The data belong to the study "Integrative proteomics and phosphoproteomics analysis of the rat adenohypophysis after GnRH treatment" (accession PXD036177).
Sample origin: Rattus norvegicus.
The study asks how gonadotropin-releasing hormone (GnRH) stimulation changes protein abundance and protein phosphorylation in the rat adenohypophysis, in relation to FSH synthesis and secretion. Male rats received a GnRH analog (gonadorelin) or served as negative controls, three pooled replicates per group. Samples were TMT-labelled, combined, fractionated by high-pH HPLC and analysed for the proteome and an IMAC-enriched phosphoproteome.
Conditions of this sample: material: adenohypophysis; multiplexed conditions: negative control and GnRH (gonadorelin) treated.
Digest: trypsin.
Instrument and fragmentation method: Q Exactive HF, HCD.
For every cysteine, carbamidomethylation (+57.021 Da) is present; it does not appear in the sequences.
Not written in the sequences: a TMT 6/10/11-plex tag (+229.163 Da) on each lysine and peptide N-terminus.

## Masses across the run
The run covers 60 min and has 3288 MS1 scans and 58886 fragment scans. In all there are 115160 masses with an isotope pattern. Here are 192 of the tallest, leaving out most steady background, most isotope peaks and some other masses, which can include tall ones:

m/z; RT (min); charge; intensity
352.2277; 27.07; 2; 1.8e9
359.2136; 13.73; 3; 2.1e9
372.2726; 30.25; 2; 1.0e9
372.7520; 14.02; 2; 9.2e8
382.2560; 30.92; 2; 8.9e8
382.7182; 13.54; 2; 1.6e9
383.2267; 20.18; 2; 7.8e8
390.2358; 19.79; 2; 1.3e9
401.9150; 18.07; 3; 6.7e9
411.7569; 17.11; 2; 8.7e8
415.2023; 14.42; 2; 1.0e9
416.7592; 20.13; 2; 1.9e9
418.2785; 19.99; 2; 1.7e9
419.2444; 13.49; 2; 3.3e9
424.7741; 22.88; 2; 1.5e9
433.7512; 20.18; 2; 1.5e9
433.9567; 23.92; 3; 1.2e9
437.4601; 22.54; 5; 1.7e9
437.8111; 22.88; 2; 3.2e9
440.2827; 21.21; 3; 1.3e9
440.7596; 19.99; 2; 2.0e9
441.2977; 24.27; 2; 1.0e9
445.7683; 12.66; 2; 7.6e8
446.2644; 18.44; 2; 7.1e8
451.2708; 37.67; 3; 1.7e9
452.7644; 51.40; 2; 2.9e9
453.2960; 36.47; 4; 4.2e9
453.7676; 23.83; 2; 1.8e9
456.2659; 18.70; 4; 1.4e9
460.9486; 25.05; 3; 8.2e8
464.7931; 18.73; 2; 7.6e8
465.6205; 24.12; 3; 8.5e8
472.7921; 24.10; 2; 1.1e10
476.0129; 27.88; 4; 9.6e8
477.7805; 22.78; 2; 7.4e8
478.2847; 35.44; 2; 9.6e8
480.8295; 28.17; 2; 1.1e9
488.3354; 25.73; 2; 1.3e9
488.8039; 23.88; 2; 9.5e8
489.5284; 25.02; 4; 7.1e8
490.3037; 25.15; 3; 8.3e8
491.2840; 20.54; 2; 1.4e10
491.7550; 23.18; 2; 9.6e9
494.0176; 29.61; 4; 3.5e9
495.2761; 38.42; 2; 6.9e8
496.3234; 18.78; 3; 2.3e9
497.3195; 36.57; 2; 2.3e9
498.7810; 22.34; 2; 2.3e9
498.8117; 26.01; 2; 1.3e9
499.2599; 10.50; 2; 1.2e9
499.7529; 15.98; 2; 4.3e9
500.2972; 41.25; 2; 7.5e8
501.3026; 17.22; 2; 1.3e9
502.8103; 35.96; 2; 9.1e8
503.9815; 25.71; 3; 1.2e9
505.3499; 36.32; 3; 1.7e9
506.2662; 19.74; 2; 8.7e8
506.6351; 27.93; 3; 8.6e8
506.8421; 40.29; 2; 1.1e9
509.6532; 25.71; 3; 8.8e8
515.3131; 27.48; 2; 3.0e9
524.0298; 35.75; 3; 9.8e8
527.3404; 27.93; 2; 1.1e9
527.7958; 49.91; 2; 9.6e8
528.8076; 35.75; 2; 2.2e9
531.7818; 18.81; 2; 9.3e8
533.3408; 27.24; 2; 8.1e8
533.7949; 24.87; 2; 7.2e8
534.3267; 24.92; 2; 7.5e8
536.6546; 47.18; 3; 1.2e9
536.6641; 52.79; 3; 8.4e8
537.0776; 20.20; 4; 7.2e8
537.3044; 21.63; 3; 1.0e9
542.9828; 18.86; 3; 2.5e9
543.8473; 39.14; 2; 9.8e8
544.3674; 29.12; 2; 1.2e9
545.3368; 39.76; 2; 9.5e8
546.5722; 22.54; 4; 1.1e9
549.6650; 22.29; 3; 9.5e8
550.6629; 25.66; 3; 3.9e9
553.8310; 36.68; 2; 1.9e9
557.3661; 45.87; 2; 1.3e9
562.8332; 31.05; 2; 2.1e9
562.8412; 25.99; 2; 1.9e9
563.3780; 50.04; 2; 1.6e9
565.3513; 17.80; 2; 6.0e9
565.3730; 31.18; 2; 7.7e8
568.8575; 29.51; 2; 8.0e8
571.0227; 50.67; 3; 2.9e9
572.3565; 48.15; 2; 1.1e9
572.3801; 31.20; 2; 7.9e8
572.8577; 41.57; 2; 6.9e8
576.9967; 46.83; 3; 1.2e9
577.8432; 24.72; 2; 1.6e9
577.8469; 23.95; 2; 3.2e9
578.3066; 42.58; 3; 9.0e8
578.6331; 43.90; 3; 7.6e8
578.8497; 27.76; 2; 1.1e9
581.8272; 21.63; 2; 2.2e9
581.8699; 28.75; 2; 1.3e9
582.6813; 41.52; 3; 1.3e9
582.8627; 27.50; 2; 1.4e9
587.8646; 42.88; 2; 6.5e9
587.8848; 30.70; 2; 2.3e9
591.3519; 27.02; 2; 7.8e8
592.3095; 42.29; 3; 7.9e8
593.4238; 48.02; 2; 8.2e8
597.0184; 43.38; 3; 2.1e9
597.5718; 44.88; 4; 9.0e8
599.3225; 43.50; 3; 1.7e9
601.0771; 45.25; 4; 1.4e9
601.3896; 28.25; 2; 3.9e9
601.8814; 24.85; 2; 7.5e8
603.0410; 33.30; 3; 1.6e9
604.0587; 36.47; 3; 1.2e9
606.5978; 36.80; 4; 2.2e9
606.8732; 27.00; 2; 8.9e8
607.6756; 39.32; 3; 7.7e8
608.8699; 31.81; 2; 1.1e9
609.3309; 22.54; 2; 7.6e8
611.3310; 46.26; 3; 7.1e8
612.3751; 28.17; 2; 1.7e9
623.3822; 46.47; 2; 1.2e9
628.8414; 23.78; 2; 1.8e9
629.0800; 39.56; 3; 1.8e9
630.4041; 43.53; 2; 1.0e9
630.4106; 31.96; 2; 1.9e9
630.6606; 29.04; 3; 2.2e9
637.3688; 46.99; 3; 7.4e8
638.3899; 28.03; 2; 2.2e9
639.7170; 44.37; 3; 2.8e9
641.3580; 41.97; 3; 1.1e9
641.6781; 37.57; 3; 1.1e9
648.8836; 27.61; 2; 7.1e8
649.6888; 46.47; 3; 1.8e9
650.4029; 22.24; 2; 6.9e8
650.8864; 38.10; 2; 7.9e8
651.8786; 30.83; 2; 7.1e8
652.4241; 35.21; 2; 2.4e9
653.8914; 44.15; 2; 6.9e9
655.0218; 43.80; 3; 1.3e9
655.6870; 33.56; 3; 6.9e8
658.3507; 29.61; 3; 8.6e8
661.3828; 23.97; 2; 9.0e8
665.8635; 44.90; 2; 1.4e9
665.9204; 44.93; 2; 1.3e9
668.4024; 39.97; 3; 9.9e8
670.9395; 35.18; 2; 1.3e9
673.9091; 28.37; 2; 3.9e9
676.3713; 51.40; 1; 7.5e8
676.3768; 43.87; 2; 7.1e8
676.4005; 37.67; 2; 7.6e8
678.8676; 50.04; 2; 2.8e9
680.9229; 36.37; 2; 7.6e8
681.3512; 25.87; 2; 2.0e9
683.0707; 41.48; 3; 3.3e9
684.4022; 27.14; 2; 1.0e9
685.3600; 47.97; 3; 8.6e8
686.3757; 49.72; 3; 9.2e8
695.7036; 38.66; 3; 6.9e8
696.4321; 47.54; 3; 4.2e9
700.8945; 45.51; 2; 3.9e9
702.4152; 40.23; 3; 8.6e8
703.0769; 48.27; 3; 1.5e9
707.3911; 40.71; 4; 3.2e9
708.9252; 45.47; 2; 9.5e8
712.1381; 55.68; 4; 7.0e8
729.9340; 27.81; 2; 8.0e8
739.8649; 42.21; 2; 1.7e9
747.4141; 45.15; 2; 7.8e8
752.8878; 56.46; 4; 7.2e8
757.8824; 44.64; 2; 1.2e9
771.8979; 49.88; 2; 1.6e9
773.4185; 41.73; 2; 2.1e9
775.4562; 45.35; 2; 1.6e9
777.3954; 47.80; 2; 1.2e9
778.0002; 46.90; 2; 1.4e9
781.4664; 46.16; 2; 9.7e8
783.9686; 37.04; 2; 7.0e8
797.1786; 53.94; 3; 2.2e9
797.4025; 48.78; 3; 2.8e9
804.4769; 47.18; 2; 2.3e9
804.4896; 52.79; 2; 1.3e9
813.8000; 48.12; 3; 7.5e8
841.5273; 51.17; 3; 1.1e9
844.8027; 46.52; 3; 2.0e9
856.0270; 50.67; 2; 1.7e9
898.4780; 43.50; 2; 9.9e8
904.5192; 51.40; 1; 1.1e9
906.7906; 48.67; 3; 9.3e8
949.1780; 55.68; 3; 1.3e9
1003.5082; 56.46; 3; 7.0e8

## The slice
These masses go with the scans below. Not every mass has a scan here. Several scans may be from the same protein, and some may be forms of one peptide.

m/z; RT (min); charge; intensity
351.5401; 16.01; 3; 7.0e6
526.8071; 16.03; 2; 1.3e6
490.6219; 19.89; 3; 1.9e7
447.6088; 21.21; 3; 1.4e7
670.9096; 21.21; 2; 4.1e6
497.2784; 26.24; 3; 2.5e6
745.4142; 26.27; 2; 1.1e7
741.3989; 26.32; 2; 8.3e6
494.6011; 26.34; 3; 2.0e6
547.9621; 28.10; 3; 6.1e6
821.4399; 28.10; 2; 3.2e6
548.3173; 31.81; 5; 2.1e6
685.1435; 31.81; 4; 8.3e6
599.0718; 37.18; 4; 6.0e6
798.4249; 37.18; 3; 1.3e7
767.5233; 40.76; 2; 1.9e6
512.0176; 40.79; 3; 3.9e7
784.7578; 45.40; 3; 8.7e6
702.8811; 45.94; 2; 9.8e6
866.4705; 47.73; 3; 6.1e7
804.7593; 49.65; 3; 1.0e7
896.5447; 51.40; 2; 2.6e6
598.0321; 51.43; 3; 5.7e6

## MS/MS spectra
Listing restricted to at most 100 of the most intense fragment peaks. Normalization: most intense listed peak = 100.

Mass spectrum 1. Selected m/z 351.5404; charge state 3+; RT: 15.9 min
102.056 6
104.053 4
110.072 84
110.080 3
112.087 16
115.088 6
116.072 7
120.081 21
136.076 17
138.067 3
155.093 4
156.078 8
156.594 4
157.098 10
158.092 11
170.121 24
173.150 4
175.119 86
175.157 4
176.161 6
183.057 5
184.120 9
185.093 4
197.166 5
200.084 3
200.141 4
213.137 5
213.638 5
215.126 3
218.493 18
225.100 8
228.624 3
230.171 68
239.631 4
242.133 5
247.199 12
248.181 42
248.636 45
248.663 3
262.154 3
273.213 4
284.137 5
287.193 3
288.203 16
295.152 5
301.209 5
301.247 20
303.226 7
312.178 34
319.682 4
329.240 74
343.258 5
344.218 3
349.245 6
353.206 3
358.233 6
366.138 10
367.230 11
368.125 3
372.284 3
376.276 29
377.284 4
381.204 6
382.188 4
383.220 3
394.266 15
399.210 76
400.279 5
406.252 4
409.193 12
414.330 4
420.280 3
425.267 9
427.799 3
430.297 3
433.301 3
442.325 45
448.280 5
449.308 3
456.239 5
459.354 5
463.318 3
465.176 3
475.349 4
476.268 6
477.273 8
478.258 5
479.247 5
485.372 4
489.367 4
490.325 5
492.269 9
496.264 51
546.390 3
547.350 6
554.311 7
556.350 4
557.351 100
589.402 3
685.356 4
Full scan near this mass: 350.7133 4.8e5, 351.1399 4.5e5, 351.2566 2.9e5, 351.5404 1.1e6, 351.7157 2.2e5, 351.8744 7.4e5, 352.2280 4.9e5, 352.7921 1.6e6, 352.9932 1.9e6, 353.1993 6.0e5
What it could be:
1. VLDPSHR (high, 99%)
Source protein: Tyrosine-protein kinase (Jak1, A6JRN2)
Fragment ions:
  110.072 H immonium
  112.087 R-17 immonium
  156.594 y2^2
  157.098 internal-PS-28
  158.092 y1-17
  175.119 y1
  185.093 internal-PS
  225.100 internal-SH
  230.171 whole tag
  239.631 y4-18^2
  248.636 y4^2
  295.152 y2-17
  301.247 a1
  312.178 y2
  329.240 b1
  381.204 y3-18
  382.188 y3-17
  399.210 y3
  414.330 a2
  442.325 b2
  478.258 y4-18
  496.264 y4
  557.351 b3

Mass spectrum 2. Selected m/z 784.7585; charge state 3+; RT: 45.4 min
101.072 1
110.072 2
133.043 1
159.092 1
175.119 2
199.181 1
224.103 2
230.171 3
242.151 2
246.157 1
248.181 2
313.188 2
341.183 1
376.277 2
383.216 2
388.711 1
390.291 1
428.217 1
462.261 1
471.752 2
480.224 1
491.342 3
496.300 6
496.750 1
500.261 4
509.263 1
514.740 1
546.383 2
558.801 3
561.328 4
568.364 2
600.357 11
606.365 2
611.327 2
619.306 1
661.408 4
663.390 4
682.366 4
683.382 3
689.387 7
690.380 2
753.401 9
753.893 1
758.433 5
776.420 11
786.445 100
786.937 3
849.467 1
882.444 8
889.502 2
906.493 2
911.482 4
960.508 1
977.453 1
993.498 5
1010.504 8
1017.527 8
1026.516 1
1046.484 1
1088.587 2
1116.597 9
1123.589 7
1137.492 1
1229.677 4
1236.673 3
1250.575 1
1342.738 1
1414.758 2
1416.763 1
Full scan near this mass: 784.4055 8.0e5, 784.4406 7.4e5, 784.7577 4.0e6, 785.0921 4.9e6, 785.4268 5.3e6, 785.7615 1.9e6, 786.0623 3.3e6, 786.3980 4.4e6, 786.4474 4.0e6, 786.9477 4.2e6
What it could be:
1. TMVQSPSGVILQEAADIHAR (high, 99%)
Source protein: Desmoplakin (Dsp, F1LMV6)
Fragment ions:
  101.072 Q immonium
  110.072 H immonium
  175.119 y1
  230.171 whole tag
  246.157 y2
  341.183 internal-PSGV
  383.216 y3
  462.261 b2
  496.300 y4
  496.750 y9-18^2
  561.328 b3
  611.327 y5
  682.366 y6
  689.387 b4
  753.401 y7
  776.420 b5
  882.444 y8
  960.508 b7
  1010.504 y9
  1017.527 b8
  1116.597 b9
  1123.589 y10
  1229.677 b10
  1236.673 y11

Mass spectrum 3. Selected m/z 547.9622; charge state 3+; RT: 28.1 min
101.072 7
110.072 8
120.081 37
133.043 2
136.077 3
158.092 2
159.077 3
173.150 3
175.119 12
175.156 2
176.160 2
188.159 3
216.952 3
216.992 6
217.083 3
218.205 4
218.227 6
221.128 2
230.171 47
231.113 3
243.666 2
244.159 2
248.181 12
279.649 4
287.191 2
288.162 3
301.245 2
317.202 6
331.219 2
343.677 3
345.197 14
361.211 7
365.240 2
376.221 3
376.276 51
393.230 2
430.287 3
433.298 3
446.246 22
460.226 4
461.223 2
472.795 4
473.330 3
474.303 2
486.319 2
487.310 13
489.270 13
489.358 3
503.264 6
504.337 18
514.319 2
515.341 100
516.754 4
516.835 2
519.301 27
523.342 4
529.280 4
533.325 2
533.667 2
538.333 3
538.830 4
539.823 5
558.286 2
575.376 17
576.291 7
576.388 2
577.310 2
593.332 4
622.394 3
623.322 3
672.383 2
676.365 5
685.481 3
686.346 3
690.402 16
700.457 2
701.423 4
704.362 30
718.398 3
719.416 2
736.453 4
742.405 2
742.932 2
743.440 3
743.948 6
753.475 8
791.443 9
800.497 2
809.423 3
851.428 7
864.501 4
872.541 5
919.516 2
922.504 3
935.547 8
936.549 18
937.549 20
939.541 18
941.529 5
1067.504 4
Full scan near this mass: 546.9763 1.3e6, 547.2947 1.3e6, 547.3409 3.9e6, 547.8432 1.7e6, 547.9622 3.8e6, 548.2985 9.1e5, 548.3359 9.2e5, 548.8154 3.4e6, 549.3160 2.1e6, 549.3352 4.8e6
What it could be:
1. MQSQFTDAQK (high, 99%)
Source protein: Desmoplakin (Dsp, F1LMV6)
Fragment ions:
  101.072 Q immonium
  120.081 F immonium
  230.171 whole tag
  244.159 y2-17^2
  361.211 b1
  376.276 y1
  487.310 y2-17
  489.270 b2
  504.337 y2
  558.286 b3-18
  575.376 y3
  577.310 y8^2
  672.383 y4-18
  676.365 a4
  686.346 b4-18
  690.402 y4
  704.362 b4
  791.443 y5
  851.428 b5
  1067.504 b7

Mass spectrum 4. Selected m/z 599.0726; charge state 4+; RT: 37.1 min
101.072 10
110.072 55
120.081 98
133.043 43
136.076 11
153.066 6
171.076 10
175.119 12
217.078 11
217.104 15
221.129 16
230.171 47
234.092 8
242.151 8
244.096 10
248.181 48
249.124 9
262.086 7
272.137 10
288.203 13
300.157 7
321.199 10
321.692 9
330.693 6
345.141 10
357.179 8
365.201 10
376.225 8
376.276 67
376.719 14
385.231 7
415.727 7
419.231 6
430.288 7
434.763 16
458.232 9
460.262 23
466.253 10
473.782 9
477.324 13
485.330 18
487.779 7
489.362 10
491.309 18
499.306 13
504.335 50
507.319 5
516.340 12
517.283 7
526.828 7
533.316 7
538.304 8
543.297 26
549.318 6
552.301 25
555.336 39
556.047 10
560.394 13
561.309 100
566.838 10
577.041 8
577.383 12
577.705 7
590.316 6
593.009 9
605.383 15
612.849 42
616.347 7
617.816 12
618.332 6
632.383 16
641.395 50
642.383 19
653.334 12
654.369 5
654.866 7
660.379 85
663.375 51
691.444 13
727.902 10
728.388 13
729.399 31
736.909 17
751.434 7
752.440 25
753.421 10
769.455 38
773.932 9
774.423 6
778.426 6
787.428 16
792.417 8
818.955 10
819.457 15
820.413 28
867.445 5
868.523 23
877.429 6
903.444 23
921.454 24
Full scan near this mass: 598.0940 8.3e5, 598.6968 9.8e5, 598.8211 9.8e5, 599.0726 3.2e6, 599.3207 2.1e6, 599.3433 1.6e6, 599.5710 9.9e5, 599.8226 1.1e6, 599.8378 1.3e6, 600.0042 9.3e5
What it could be:
1. TETVCTFTDGALVQHQK (high, 99%)
Source protein: Fatty acid-binding protein 5 (Fabp5, P55053)
Fragment ions:
  101.072 Q immonium
  110.072 H immonium
  120.081 F immonium
  133.043 C(cam) immonium
  221.129 internal-TF-28
  230.171 whole tag
  234.092 internal-CT-28
  242.151 internal-GAL
  249.124 internal-TF
  262.086 internal-CT
  321.199 y3^2
  345.141 internal-TDGA
  357.179 internal-DGAL
  376.276 y1
  376.719 y4-17^2
  385.231 y4^2
  434.763 y5^2
  460.262 b2
  491.309 y6^2
  504.335 y2
  526.828 y7^2
  533.316 a3
  543.297 b3-18
  555.336 y8^2
  561.309 b3
  612.849 y9^2
  632.383 a4
  641.395 y3
  654.369 y10-18^2
  654.866 y10-17^2
  660.379 b4
  663.375 y10^2
  727.902 y11-18^2
  728.388 y11-17^2
  736.909 y11^2
  769.455 y4
  778.426 y12-18^2
  787.428 y12^2
  792.417 a5
  820.413 b5
  867.445 y13^2
  868.523 y5
  903.444 b6-18
  921.454 b6

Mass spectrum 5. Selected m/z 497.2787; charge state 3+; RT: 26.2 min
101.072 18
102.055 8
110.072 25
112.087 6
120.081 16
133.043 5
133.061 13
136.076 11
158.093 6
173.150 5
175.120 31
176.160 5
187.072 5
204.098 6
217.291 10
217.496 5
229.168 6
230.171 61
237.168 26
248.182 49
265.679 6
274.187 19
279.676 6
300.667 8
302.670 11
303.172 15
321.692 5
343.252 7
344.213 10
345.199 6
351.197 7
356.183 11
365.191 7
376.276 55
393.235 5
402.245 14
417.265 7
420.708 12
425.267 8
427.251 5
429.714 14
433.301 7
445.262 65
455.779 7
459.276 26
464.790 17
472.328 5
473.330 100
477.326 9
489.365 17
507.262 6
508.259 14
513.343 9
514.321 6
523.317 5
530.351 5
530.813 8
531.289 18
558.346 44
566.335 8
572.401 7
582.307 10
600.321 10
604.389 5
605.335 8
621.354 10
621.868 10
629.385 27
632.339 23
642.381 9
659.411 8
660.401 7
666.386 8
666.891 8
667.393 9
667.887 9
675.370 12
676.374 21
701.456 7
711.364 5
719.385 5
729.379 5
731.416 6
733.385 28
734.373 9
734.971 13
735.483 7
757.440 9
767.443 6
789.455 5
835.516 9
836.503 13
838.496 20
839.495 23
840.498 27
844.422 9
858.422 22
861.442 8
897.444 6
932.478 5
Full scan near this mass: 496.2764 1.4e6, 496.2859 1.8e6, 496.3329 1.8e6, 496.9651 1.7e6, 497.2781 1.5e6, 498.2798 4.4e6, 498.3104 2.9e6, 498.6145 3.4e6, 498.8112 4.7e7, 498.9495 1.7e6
What it could be:
1. NTLAQTTENLR (high, 99%)
Source protein: Desmoplakin (Dsp, F1LMV6)
Fragment ions:
  101.072 Q immonium
  102.055 E immonium
  112.087 R-17 immonium
  158.093 y1-17
  175.120 y1
  230.171 whole tag
  344.213 b1
  402.245 y3
  417.265 a2
  427.251 b2-18
  445.262 b2
  530.351 a3
  531.289 y4
  558.346 b3
  629.385 b4
  632.339 y5
  733.385 y6
  757.440 b5
  844.422 y7-17
  861.442 y7
  932.478 y8

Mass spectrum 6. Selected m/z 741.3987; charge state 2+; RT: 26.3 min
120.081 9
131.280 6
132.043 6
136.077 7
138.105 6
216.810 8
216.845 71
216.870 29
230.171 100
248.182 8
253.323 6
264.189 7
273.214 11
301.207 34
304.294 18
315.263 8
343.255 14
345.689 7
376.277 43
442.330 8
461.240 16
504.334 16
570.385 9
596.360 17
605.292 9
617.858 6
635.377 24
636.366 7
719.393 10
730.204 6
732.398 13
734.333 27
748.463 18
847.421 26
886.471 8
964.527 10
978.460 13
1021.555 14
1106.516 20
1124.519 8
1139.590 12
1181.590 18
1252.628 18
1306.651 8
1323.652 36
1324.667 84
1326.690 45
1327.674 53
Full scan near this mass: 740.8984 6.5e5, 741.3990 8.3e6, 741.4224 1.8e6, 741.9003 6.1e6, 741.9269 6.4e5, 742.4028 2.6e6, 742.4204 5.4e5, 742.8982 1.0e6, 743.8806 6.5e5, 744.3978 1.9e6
What it could be:
1. ACGSEIMQK (high, 99%)
Source protein: Desmoplakin (Dsp, F1LMV6)
Fragment ions:
  230.171 whole tag
  273.214 a1
  301.207 b1
  376.277 y1
  461.240 b2
  504.334 y2
  605.292 b4
  635.377 y3
  732.398 prec-18^2
  734.333 b5
  748.463 y4
  847.421 b6
  964.527 y6
  978.460 b7
  1021.555 y7
  1106.516 b8
  1181.590 y8

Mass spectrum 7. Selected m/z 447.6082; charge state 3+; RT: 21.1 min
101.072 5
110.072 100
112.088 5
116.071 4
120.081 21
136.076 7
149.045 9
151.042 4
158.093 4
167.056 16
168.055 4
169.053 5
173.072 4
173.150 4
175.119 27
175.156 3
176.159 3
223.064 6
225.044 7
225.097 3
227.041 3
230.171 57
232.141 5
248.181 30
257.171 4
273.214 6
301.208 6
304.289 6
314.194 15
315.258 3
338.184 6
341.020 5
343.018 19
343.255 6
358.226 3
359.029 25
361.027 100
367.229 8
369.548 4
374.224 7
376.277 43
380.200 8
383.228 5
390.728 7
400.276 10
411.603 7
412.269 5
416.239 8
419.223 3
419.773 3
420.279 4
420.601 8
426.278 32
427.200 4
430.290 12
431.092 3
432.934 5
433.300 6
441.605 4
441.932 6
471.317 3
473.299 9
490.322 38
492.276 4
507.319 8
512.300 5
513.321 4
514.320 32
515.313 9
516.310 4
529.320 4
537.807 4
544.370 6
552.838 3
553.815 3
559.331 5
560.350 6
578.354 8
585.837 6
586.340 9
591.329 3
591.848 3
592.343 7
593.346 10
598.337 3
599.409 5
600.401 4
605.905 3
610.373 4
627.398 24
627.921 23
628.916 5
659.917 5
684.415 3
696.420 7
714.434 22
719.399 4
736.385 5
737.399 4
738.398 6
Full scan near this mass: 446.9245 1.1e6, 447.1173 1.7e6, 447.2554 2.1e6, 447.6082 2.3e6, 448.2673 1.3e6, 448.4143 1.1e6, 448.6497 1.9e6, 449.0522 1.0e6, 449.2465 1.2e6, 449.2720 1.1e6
What it could be:
1. GLNLSHNK (high, 99%)
Source protein: PH domain leucine-rich repeat-containing protein phosphatase 2 (Phlpp2, D4A254)
Fragment ions:
  110.072 H immonium
  230.171 whole tag
  314.194 y3^2
  338.184 internal-LSH
  376.277 y1
  400.276 b2
  441.605 prec-18^3
  441.932 prec-17^3
  473.299 y2-17
  490.322 y2
  514.320 b3
  599.409 a4
  610.373 b4-17
  627.398 b4
  696.420 b5-18
  714.434 b5

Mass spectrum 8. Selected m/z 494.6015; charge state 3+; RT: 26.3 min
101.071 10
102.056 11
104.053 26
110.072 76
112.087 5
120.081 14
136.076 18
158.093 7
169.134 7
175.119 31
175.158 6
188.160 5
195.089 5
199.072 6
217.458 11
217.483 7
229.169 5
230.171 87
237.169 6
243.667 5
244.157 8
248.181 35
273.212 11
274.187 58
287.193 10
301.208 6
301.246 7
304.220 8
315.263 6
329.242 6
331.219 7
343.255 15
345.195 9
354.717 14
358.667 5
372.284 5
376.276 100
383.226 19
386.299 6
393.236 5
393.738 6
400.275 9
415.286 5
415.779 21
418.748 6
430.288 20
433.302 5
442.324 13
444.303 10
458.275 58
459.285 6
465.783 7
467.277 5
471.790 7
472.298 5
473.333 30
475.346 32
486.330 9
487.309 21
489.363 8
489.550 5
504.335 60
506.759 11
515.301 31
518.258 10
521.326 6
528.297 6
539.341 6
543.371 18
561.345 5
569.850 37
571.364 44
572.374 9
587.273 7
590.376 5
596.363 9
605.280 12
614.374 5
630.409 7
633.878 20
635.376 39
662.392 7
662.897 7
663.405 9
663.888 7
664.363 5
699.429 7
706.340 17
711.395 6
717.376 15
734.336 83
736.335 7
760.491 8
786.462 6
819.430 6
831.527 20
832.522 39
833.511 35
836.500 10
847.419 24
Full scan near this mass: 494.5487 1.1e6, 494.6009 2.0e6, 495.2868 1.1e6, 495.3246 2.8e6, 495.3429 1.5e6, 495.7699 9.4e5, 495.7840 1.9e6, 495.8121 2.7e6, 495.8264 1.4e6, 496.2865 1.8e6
Same neutral mass as scan 6, at another charge and at about the same time. Recurring here: that scan's b1, b5, b6, y1, y2 and y3.
What it could be:
1. ACGSEIMQK (high, 99%)
Source protein: Desmoplakin (Dsp, F1LMV6)
Fragment ions:
  101.071 Q immonium
  102.056 E immonium
  104.053 M immonium
  230.171 whole tag
  244.157 y2-17^2
  273.212 a1
  301.208 b1
  376.276 y1
  487.309 y2-17
  504.335 y2
  518.258 b3
  635.376 y3
  706.340 a5
  734.336 b5
  819.430 a6
  847.419 b6

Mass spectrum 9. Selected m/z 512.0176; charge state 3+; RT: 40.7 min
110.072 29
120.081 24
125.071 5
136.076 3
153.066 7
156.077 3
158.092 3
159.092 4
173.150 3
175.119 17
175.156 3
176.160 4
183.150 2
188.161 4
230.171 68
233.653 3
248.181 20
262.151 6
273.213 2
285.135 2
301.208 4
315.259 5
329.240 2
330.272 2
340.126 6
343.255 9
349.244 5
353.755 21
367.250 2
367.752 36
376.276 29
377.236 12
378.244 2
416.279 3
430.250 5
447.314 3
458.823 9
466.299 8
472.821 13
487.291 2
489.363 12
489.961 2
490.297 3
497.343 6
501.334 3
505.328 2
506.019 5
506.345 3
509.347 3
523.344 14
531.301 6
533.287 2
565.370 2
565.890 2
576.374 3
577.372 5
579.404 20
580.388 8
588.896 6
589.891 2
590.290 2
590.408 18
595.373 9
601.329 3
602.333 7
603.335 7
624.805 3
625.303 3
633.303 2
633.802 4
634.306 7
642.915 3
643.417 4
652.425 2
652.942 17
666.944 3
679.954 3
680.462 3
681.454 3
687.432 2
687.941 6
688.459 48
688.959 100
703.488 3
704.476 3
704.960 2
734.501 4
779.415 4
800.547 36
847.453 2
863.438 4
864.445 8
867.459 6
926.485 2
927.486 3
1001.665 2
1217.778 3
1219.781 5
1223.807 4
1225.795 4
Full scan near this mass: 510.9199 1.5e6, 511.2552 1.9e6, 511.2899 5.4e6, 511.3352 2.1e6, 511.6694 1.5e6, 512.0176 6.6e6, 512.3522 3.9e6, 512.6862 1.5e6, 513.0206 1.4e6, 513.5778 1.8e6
What it could be:
1. FKPLTIK (high, 99%)
Source protein: Auxilin (Dnajc6, A0A8I6AMT9)
Fragment ions:
  120.081 F immonium
  230.171 whole tag
  349.244 a1
  367.752 b2^2
  376.276 y1
  377.236 b1
  416.279 b3^2
  472.821 b4^2
  489.363 y2
  506.019 prec-18^3
  506.345 prec-17^3
  523.344 b5^2
  579.404 y6^2
  590.408 y3
  703.488 y4
  734.501 b2
  800.547 y5

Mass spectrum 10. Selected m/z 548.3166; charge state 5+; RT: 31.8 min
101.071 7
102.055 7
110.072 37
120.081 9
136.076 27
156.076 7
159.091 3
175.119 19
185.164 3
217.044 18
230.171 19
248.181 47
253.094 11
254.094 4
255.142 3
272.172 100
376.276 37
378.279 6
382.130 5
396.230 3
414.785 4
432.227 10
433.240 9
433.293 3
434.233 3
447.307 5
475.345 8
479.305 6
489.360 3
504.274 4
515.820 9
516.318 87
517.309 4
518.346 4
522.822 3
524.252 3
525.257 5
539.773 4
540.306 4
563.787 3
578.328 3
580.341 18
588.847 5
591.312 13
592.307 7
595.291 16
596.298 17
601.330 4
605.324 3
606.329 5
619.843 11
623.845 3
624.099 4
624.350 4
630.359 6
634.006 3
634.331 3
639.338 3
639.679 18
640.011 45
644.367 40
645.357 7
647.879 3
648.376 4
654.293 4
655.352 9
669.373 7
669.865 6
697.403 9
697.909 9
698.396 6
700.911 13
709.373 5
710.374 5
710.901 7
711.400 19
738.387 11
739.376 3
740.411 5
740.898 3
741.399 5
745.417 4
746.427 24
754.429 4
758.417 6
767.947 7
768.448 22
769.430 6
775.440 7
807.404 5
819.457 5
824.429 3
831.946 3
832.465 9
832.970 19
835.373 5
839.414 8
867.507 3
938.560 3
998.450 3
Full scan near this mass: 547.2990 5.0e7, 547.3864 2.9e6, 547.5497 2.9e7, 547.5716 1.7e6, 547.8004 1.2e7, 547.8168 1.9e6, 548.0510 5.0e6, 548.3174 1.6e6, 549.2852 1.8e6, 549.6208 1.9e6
What it could be:
1. LKQESDQLVLNQHPASDK (high, 99%)
Source protein: Desmoplakin (Dsp, F1LMV6)
Fragment ions:
  101.071 Q immonium
  102.055 E immonium
  110.072 H immonium
  230.171 whole tag
  376.276 y1
  414.785 b3^2
  433.240 y6-18^2
  479.305 b4^2
  522.822 b5^2
  578.328 y3
  580.341 b6^2
  619.843 y9^2
  644.367 b7^2
  669.373 y10^2
  700.911 b8^2
  746.427 y5

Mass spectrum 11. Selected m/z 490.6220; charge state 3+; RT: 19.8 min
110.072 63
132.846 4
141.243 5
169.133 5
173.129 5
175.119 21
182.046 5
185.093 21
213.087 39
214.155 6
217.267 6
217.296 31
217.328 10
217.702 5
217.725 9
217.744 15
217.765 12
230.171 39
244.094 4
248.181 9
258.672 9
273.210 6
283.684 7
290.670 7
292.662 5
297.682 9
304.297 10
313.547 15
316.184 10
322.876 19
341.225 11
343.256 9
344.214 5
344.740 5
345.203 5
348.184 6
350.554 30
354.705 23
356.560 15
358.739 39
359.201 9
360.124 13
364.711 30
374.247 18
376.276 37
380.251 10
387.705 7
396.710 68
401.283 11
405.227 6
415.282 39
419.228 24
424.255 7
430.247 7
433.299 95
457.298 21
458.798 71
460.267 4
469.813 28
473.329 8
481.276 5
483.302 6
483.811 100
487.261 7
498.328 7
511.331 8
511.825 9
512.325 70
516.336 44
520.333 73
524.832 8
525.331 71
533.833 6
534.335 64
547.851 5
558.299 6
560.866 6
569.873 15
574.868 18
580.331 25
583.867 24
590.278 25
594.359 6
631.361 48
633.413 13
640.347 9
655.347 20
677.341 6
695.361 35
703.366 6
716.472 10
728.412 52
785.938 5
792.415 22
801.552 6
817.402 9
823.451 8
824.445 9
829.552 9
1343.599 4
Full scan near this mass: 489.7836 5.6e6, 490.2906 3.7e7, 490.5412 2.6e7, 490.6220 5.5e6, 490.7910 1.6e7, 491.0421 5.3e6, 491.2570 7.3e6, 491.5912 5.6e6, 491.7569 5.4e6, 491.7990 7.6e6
What it could be:
1. NLHNEISGK (high, 99%)
Source protein: Desmoplakin (Dsp, F1LMV6)
Fragment ions:
  110.072 H immonium
  230.171 whole tag
  297.682 b3^2
  344.214 b1
  354.705 b4^2
  376.276 y1
  419.228 b5^2
  433.299 y2
  457.298 b2
  520.333 y3
  594.359 b3
  633.413 y4
Likely interfering peptide: KEIHTVPDM[Oxidation]GK, charge 4, m/z 490.29; its peaks: y3 580.331, y4 695.361, b2 716.472, y5 792.415, b3 829.552

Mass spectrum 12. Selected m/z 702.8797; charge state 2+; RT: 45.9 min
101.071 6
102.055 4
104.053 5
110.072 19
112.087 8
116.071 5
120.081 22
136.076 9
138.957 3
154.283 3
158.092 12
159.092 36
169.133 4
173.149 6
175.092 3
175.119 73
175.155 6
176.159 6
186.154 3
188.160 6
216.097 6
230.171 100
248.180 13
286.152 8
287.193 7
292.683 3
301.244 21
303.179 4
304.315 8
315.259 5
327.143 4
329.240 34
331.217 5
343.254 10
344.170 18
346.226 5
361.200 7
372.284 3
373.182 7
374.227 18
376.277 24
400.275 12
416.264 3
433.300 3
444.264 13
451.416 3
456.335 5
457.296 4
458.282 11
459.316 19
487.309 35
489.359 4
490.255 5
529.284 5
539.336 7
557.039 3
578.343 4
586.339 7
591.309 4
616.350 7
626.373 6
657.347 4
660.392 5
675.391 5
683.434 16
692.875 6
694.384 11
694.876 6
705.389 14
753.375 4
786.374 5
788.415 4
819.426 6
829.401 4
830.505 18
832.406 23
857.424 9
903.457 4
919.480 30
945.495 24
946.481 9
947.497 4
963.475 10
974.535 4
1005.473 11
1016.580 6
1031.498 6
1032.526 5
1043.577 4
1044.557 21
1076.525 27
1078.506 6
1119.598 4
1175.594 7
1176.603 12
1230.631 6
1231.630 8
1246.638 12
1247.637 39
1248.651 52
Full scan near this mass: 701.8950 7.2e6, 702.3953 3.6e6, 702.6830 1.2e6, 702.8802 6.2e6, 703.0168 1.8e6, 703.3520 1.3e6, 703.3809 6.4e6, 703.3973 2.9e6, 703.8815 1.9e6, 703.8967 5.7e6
What it could be:
1. VAGEDMLVWR (high, 99%)
Source protein: LEM domain nuclear envelope protein 2 (Lemd2, A0ABK0LKT7)
Fragment ions:
  102.055 E immonium
  104.053 M immonium
  112.087 R-17 immonium
  158.092 y1-17
  159.092 W immonium
  175.119 y1
  230.171 whole tag
  301.244 a1
  329.240 b1
  344.170 y2-17
  361.200 y2
  372.284 a2
  400.275 b2
  457.296 b3
  586.339 b4
  819.426 y6
  832.406 b6
  945.495 b7
  1005.473 y8
  1044.557 b8
  1076.525 y9
  1230.631 b9
  1231.630 b9+i

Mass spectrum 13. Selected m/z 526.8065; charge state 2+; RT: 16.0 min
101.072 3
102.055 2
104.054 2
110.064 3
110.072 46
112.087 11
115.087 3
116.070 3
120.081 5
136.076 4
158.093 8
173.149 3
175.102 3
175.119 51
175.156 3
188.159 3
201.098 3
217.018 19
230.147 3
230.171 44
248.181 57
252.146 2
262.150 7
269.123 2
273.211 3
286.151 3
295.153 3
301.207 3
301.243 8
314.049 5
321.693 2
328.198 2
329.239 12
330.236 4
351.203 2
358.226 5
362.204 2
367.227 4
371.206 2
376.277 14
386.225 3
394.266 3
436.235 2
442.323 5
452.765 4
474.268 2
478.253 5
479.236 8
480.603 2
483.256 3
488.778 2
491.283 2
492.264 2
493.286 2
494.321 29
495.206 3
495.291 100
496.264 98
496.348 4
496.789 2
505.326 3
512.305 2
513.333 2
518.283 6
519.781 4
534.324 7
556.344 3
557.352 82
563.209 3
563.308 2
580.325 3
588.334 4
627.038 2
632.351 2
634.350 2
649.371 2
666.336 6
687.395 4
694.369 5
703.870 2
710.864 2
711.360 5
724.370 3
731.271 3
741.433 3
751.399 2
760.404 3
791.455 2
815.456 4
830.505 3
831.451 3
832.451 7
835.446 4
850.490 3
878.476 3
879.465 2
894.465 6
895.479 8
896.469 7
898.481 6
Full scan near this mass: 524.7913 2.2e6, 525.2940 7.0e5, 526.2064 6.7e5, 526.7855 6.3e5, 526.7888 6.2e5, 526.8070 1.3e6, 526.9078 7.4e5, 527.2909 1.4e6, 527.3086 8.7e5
Same neutral mass as scan 1, at another charge and at about the same time. Shared peaks include that scan's b1, b2, b3, y1 and y4.
What it could be:
1. VLDPSHR (fairly high, 85%)
Source protein: Tyrosine-protein kinase (Jak1, A6JRN2)
Fragment ions:
  110.072 H immonium
  112.087 R-17 immonium
  158.093 y1-17
  175.119 y1
  230.171 whole tag
  295.153 y2-17
  301.243 a1
  329.239 b1
  442.323 b2
  478.253 y4-18
  479.236 y4-17
  496.264 y4
  557.352 b3
  724.370 y6
  741.433 b5

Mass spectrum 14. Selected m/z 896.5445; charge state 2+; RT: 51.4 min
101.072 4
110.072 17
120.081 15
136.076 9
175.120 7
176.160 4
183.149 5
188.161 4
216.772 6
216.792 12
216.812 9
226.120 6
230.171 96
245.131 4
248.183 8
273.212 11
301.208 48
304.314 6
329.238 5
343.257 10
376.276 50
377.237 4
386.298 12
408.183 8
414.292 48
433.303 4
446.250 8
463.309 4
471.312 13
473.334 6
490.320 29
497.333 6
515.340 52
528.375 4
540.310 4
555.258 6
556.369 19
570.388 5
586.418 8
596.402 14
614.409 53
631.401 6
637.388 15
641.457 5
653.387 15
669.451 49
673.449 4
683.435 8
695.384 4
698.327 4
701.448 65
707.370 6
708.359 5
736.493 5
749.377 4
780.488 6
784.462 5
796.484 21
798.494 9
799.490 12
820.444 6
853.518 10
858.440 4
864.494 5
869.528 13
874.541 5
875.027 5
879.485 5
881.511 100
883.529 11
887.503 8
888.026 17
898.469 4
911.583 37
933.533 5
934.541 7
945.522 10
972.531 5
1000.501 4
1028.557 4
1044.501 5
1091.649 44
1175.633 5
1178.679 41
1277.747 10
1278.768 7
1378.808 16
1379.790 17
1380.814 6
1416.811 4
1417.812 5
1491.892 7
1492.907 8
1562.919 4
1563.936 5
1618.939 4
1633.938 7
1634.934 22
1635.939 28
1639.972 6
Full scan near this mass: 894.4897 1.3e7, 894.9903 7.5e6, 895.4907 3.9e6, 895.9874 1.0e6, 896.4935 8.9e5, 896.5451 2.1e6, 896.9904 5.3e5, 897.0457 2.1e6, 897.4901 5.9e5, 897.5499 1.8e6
What it could be:
1. AITVSPIPFFNK (high, 99%)
Source protein: Auxilin (Dnajc6, A0A8I6AMT9)
Fragment ions:
  120.081 F immonium
  230.171 whole tag
  245.131 internal-PF
  273.212 a1
  301.208 b1
  376.276 y1
  386.298 a2
  414.292 b2
  490.320 y2
  497.333 b3-18
  515.340 b3
  586.418 a4
  596.402 b4-18
  614.409 b4
  637.388 y3
  673.449 a5
  683.435 b5-18
  701.448 b5
  780.488 b6-18
  784.462 y4
  798.494 b6
  881.511 y5
  888.026 prec-17^2
  911.583 b7
  1091.649 y7
  1178.679 y8
  1277.747 y9
  1378.808 y10
  1416.811 b11
  1417.812 b11+i
  1491.892 y11
  1492.907 y11+i

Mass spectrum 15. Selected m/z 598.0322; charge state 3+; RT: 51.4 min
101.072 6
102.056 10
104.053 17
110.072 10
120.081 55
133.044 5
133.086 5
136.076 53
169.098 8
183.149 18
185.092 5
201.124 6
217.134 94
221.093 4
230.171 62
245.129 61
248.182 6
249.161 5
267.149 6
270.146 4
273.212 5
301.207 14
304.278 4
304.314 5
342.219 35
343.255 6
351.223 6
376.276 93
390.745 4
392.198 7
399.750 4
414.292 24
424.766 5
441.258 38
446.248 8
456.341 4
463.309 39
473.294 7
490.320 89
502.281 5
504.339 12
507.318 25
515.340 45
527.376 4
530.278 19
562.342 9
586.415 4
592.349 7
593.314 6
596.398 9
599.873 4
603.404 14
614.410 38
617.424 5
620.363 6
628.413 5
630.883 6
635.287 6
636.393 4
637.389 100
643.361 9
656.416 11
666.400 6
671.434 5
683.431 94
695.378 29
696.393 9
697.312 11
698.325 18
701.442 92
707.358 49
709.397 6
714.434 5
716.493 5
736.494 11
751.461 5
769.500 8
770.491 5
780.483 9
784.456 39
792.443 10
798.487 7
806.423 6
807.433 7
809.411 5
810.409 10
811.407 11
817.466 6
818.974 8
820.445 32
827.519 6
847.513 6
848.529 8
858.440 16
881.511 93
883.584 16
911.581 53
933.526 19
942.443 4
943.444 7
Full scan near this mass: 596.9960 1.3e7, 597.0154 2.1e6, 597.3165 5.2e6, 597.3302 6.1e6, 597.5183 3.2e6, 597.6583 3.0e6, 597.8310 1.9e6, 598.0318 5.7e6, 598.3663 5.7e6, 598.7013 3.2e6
Same neutral mass as scan 14, at another charge and at about the same time. Recurring here: that scan's b5, b6, b7, y1, y2, y3, y4 and y5.
What it could be:
1. AITVSPIPFFNK (high, 99%)
Source protein: Auxilin (Dnajc6, A0A8I6AMT9)
Fragment ions:
  120.081 F immonium
  185.092 internal-SP
  201.124 internal-TV
  217.134 internal-PF-28
  230.171 whole tag
  245.129 internal-PF
  273.212 a1
  301.207 b1
  376.276 y1
  392.198 internal-PFF
  414.292 b2
  441.258 y5^2
  473.294 y2-17
  490.320 y2
  515.340 b3
  586.415 a4
  596.398 b4-18
  614.410 b4
  620.363 y3-17
  637.389 y3
  683.431 b5-18
  701.442 b5
  780.483 b6-18
  784.456 y4
  798.487 b6
  881.511 y5
  883.584 a7
  911.581 b7

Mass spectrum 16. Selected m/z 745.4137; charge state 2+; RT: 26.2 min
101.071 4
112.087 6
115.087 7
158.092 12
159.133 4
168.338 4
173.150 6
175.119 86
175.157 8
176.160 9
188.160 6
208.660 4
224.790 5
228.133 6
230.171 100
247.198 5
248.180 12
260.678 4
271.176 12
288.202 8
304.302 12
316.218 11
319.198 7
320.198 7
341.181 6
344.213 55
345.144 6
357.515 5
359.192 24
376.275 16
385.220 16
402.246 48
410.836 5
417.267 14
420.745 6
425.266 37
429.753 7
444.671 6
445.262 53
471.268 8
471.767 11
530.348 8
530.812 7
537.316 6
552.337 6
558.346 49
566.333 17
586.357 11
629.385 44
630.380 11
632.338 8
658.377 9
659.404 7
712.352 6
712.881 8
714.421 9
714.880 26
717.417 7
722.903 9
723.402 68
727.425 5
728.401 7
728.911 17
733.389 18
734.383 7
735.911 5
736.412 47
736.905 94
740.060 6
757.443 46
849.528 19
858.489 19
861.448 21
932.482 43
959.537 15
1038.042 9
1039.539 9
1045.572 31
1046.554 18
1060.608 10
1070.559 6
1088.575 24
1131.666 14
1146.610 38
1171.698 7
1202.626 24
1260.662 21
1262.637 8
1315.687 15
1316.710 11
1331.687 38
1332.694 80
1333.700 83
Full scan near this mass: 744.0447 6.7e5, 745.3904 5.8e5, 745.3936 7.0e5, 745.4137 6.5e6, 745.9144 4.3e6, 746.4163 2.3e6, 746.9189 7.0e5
Same neutral mass as scan 5, in a different charge state and at about the same time. The peaks in common include that scan's b4, b5, y1, y3, y5, y6, y7 and y8.
What it could be:
1. NTLAQTTENLR (high, 99%)
Source protein: Desmoplakin (Dsp, F1LMV6)
Fragment ions:
  101.071 Q immonium
  112.087 R-17 immonium
  158.092 y1-17
  175.119 y1
  228.133 internal-NL
  230.171 whole tag
  271.176 y2-17
  288.202 y2
  316.218 a1
  344.213 b1
  345.144 internal-TEN
  385.220 y3-17
  402.246 y3
  417.267 a2
  445.262 b2
  530.348 a3
  558.346 b3
  629.385 b4
  632.338 y5
  733.389 y6
  736.412 prec-18^2
  736.905 prec-17^2
  757.443 b5
  858.489 b6
  861.448 y7
  932.482 y8
  959.537 b7
  1045.572 y9
  1070.559 b8-18
  1088.575 b8
  1146.610 y10
  1202.626 b9

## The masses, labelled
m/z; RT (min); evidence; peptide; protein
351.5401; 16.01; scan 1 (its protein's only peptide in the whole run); VLDPSHR; Jak1 (rests on one peptide)
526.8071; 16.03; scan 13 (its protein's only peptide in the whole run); VLDPSHR; Jak1 (rests on one peptide)
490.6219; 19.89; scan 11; NLHNEISGK; Dsp
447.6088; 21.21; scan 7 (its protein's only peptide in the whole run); GLNLSHNK; Phlpp2 (rests on one peptide)
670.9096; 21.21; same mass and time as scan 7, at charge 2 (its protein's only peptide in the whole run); GLNLSHNK; Phlpp2 (rests on one peptide)
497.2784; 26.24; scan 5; NTLAQTTENLR; Dsp
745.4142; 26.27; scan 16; NTLAQTTENLR; Dsp
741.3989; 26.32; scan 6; ACGSEIMQK; Dsp
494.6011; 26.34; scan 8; ACGSEIMQK; Dsp
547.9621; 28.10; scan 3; MQSQFTDAQK; Dsp
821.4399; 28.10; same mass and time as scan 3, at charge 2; MQSQFTDAQK; Dsp
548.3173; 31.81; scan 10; LKQESDQLVLNQHPASDK; Dsp
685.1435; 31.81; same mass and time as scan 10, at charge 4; LKQESDQLVLNQHPASDK; Dsp
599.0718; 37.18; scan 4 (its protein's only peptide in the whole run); TETVCTFTDGALVQHQK; Fabp5 (rests on one peptide)
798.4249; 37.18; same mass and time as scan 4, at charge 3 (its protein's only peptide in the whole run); TETVCTFTDGALVQHQK; Fabp5 (rests on one peptide)
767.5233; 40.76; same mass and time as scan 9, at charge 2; FKPLTIK; Dnajc6
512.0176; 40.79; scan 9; FKPLTIK; Dnajc6
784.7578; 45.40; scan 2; TMVQSPSGVILQEAADIHAR; Dsp
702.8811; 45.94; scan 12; VAGEDMLVWR; Lemd2
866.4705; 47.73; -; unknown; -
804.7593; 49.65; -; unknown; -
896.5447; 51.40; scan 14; AITVSPIPFFNK; Dnajc6
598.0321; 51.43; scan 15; AITVSPIPFFNK; Dnajc6

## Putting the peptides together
- Scans 2, 3, 5, 6, 8, 10, 11 and 16: 6 peptides of Desmoplakin (Dsp, F1LMV6). These scans cover residues 336-353, 615-624, 939-947, 990-1009, 1286-1294 and 1421-1431 of its 2877 residues.
- Scans 9, 14 and 15: 2 peptides of Auxilin (Dnajc6, A0A8I6AMT9). These scans cover residues 283-301 of its 968 residues.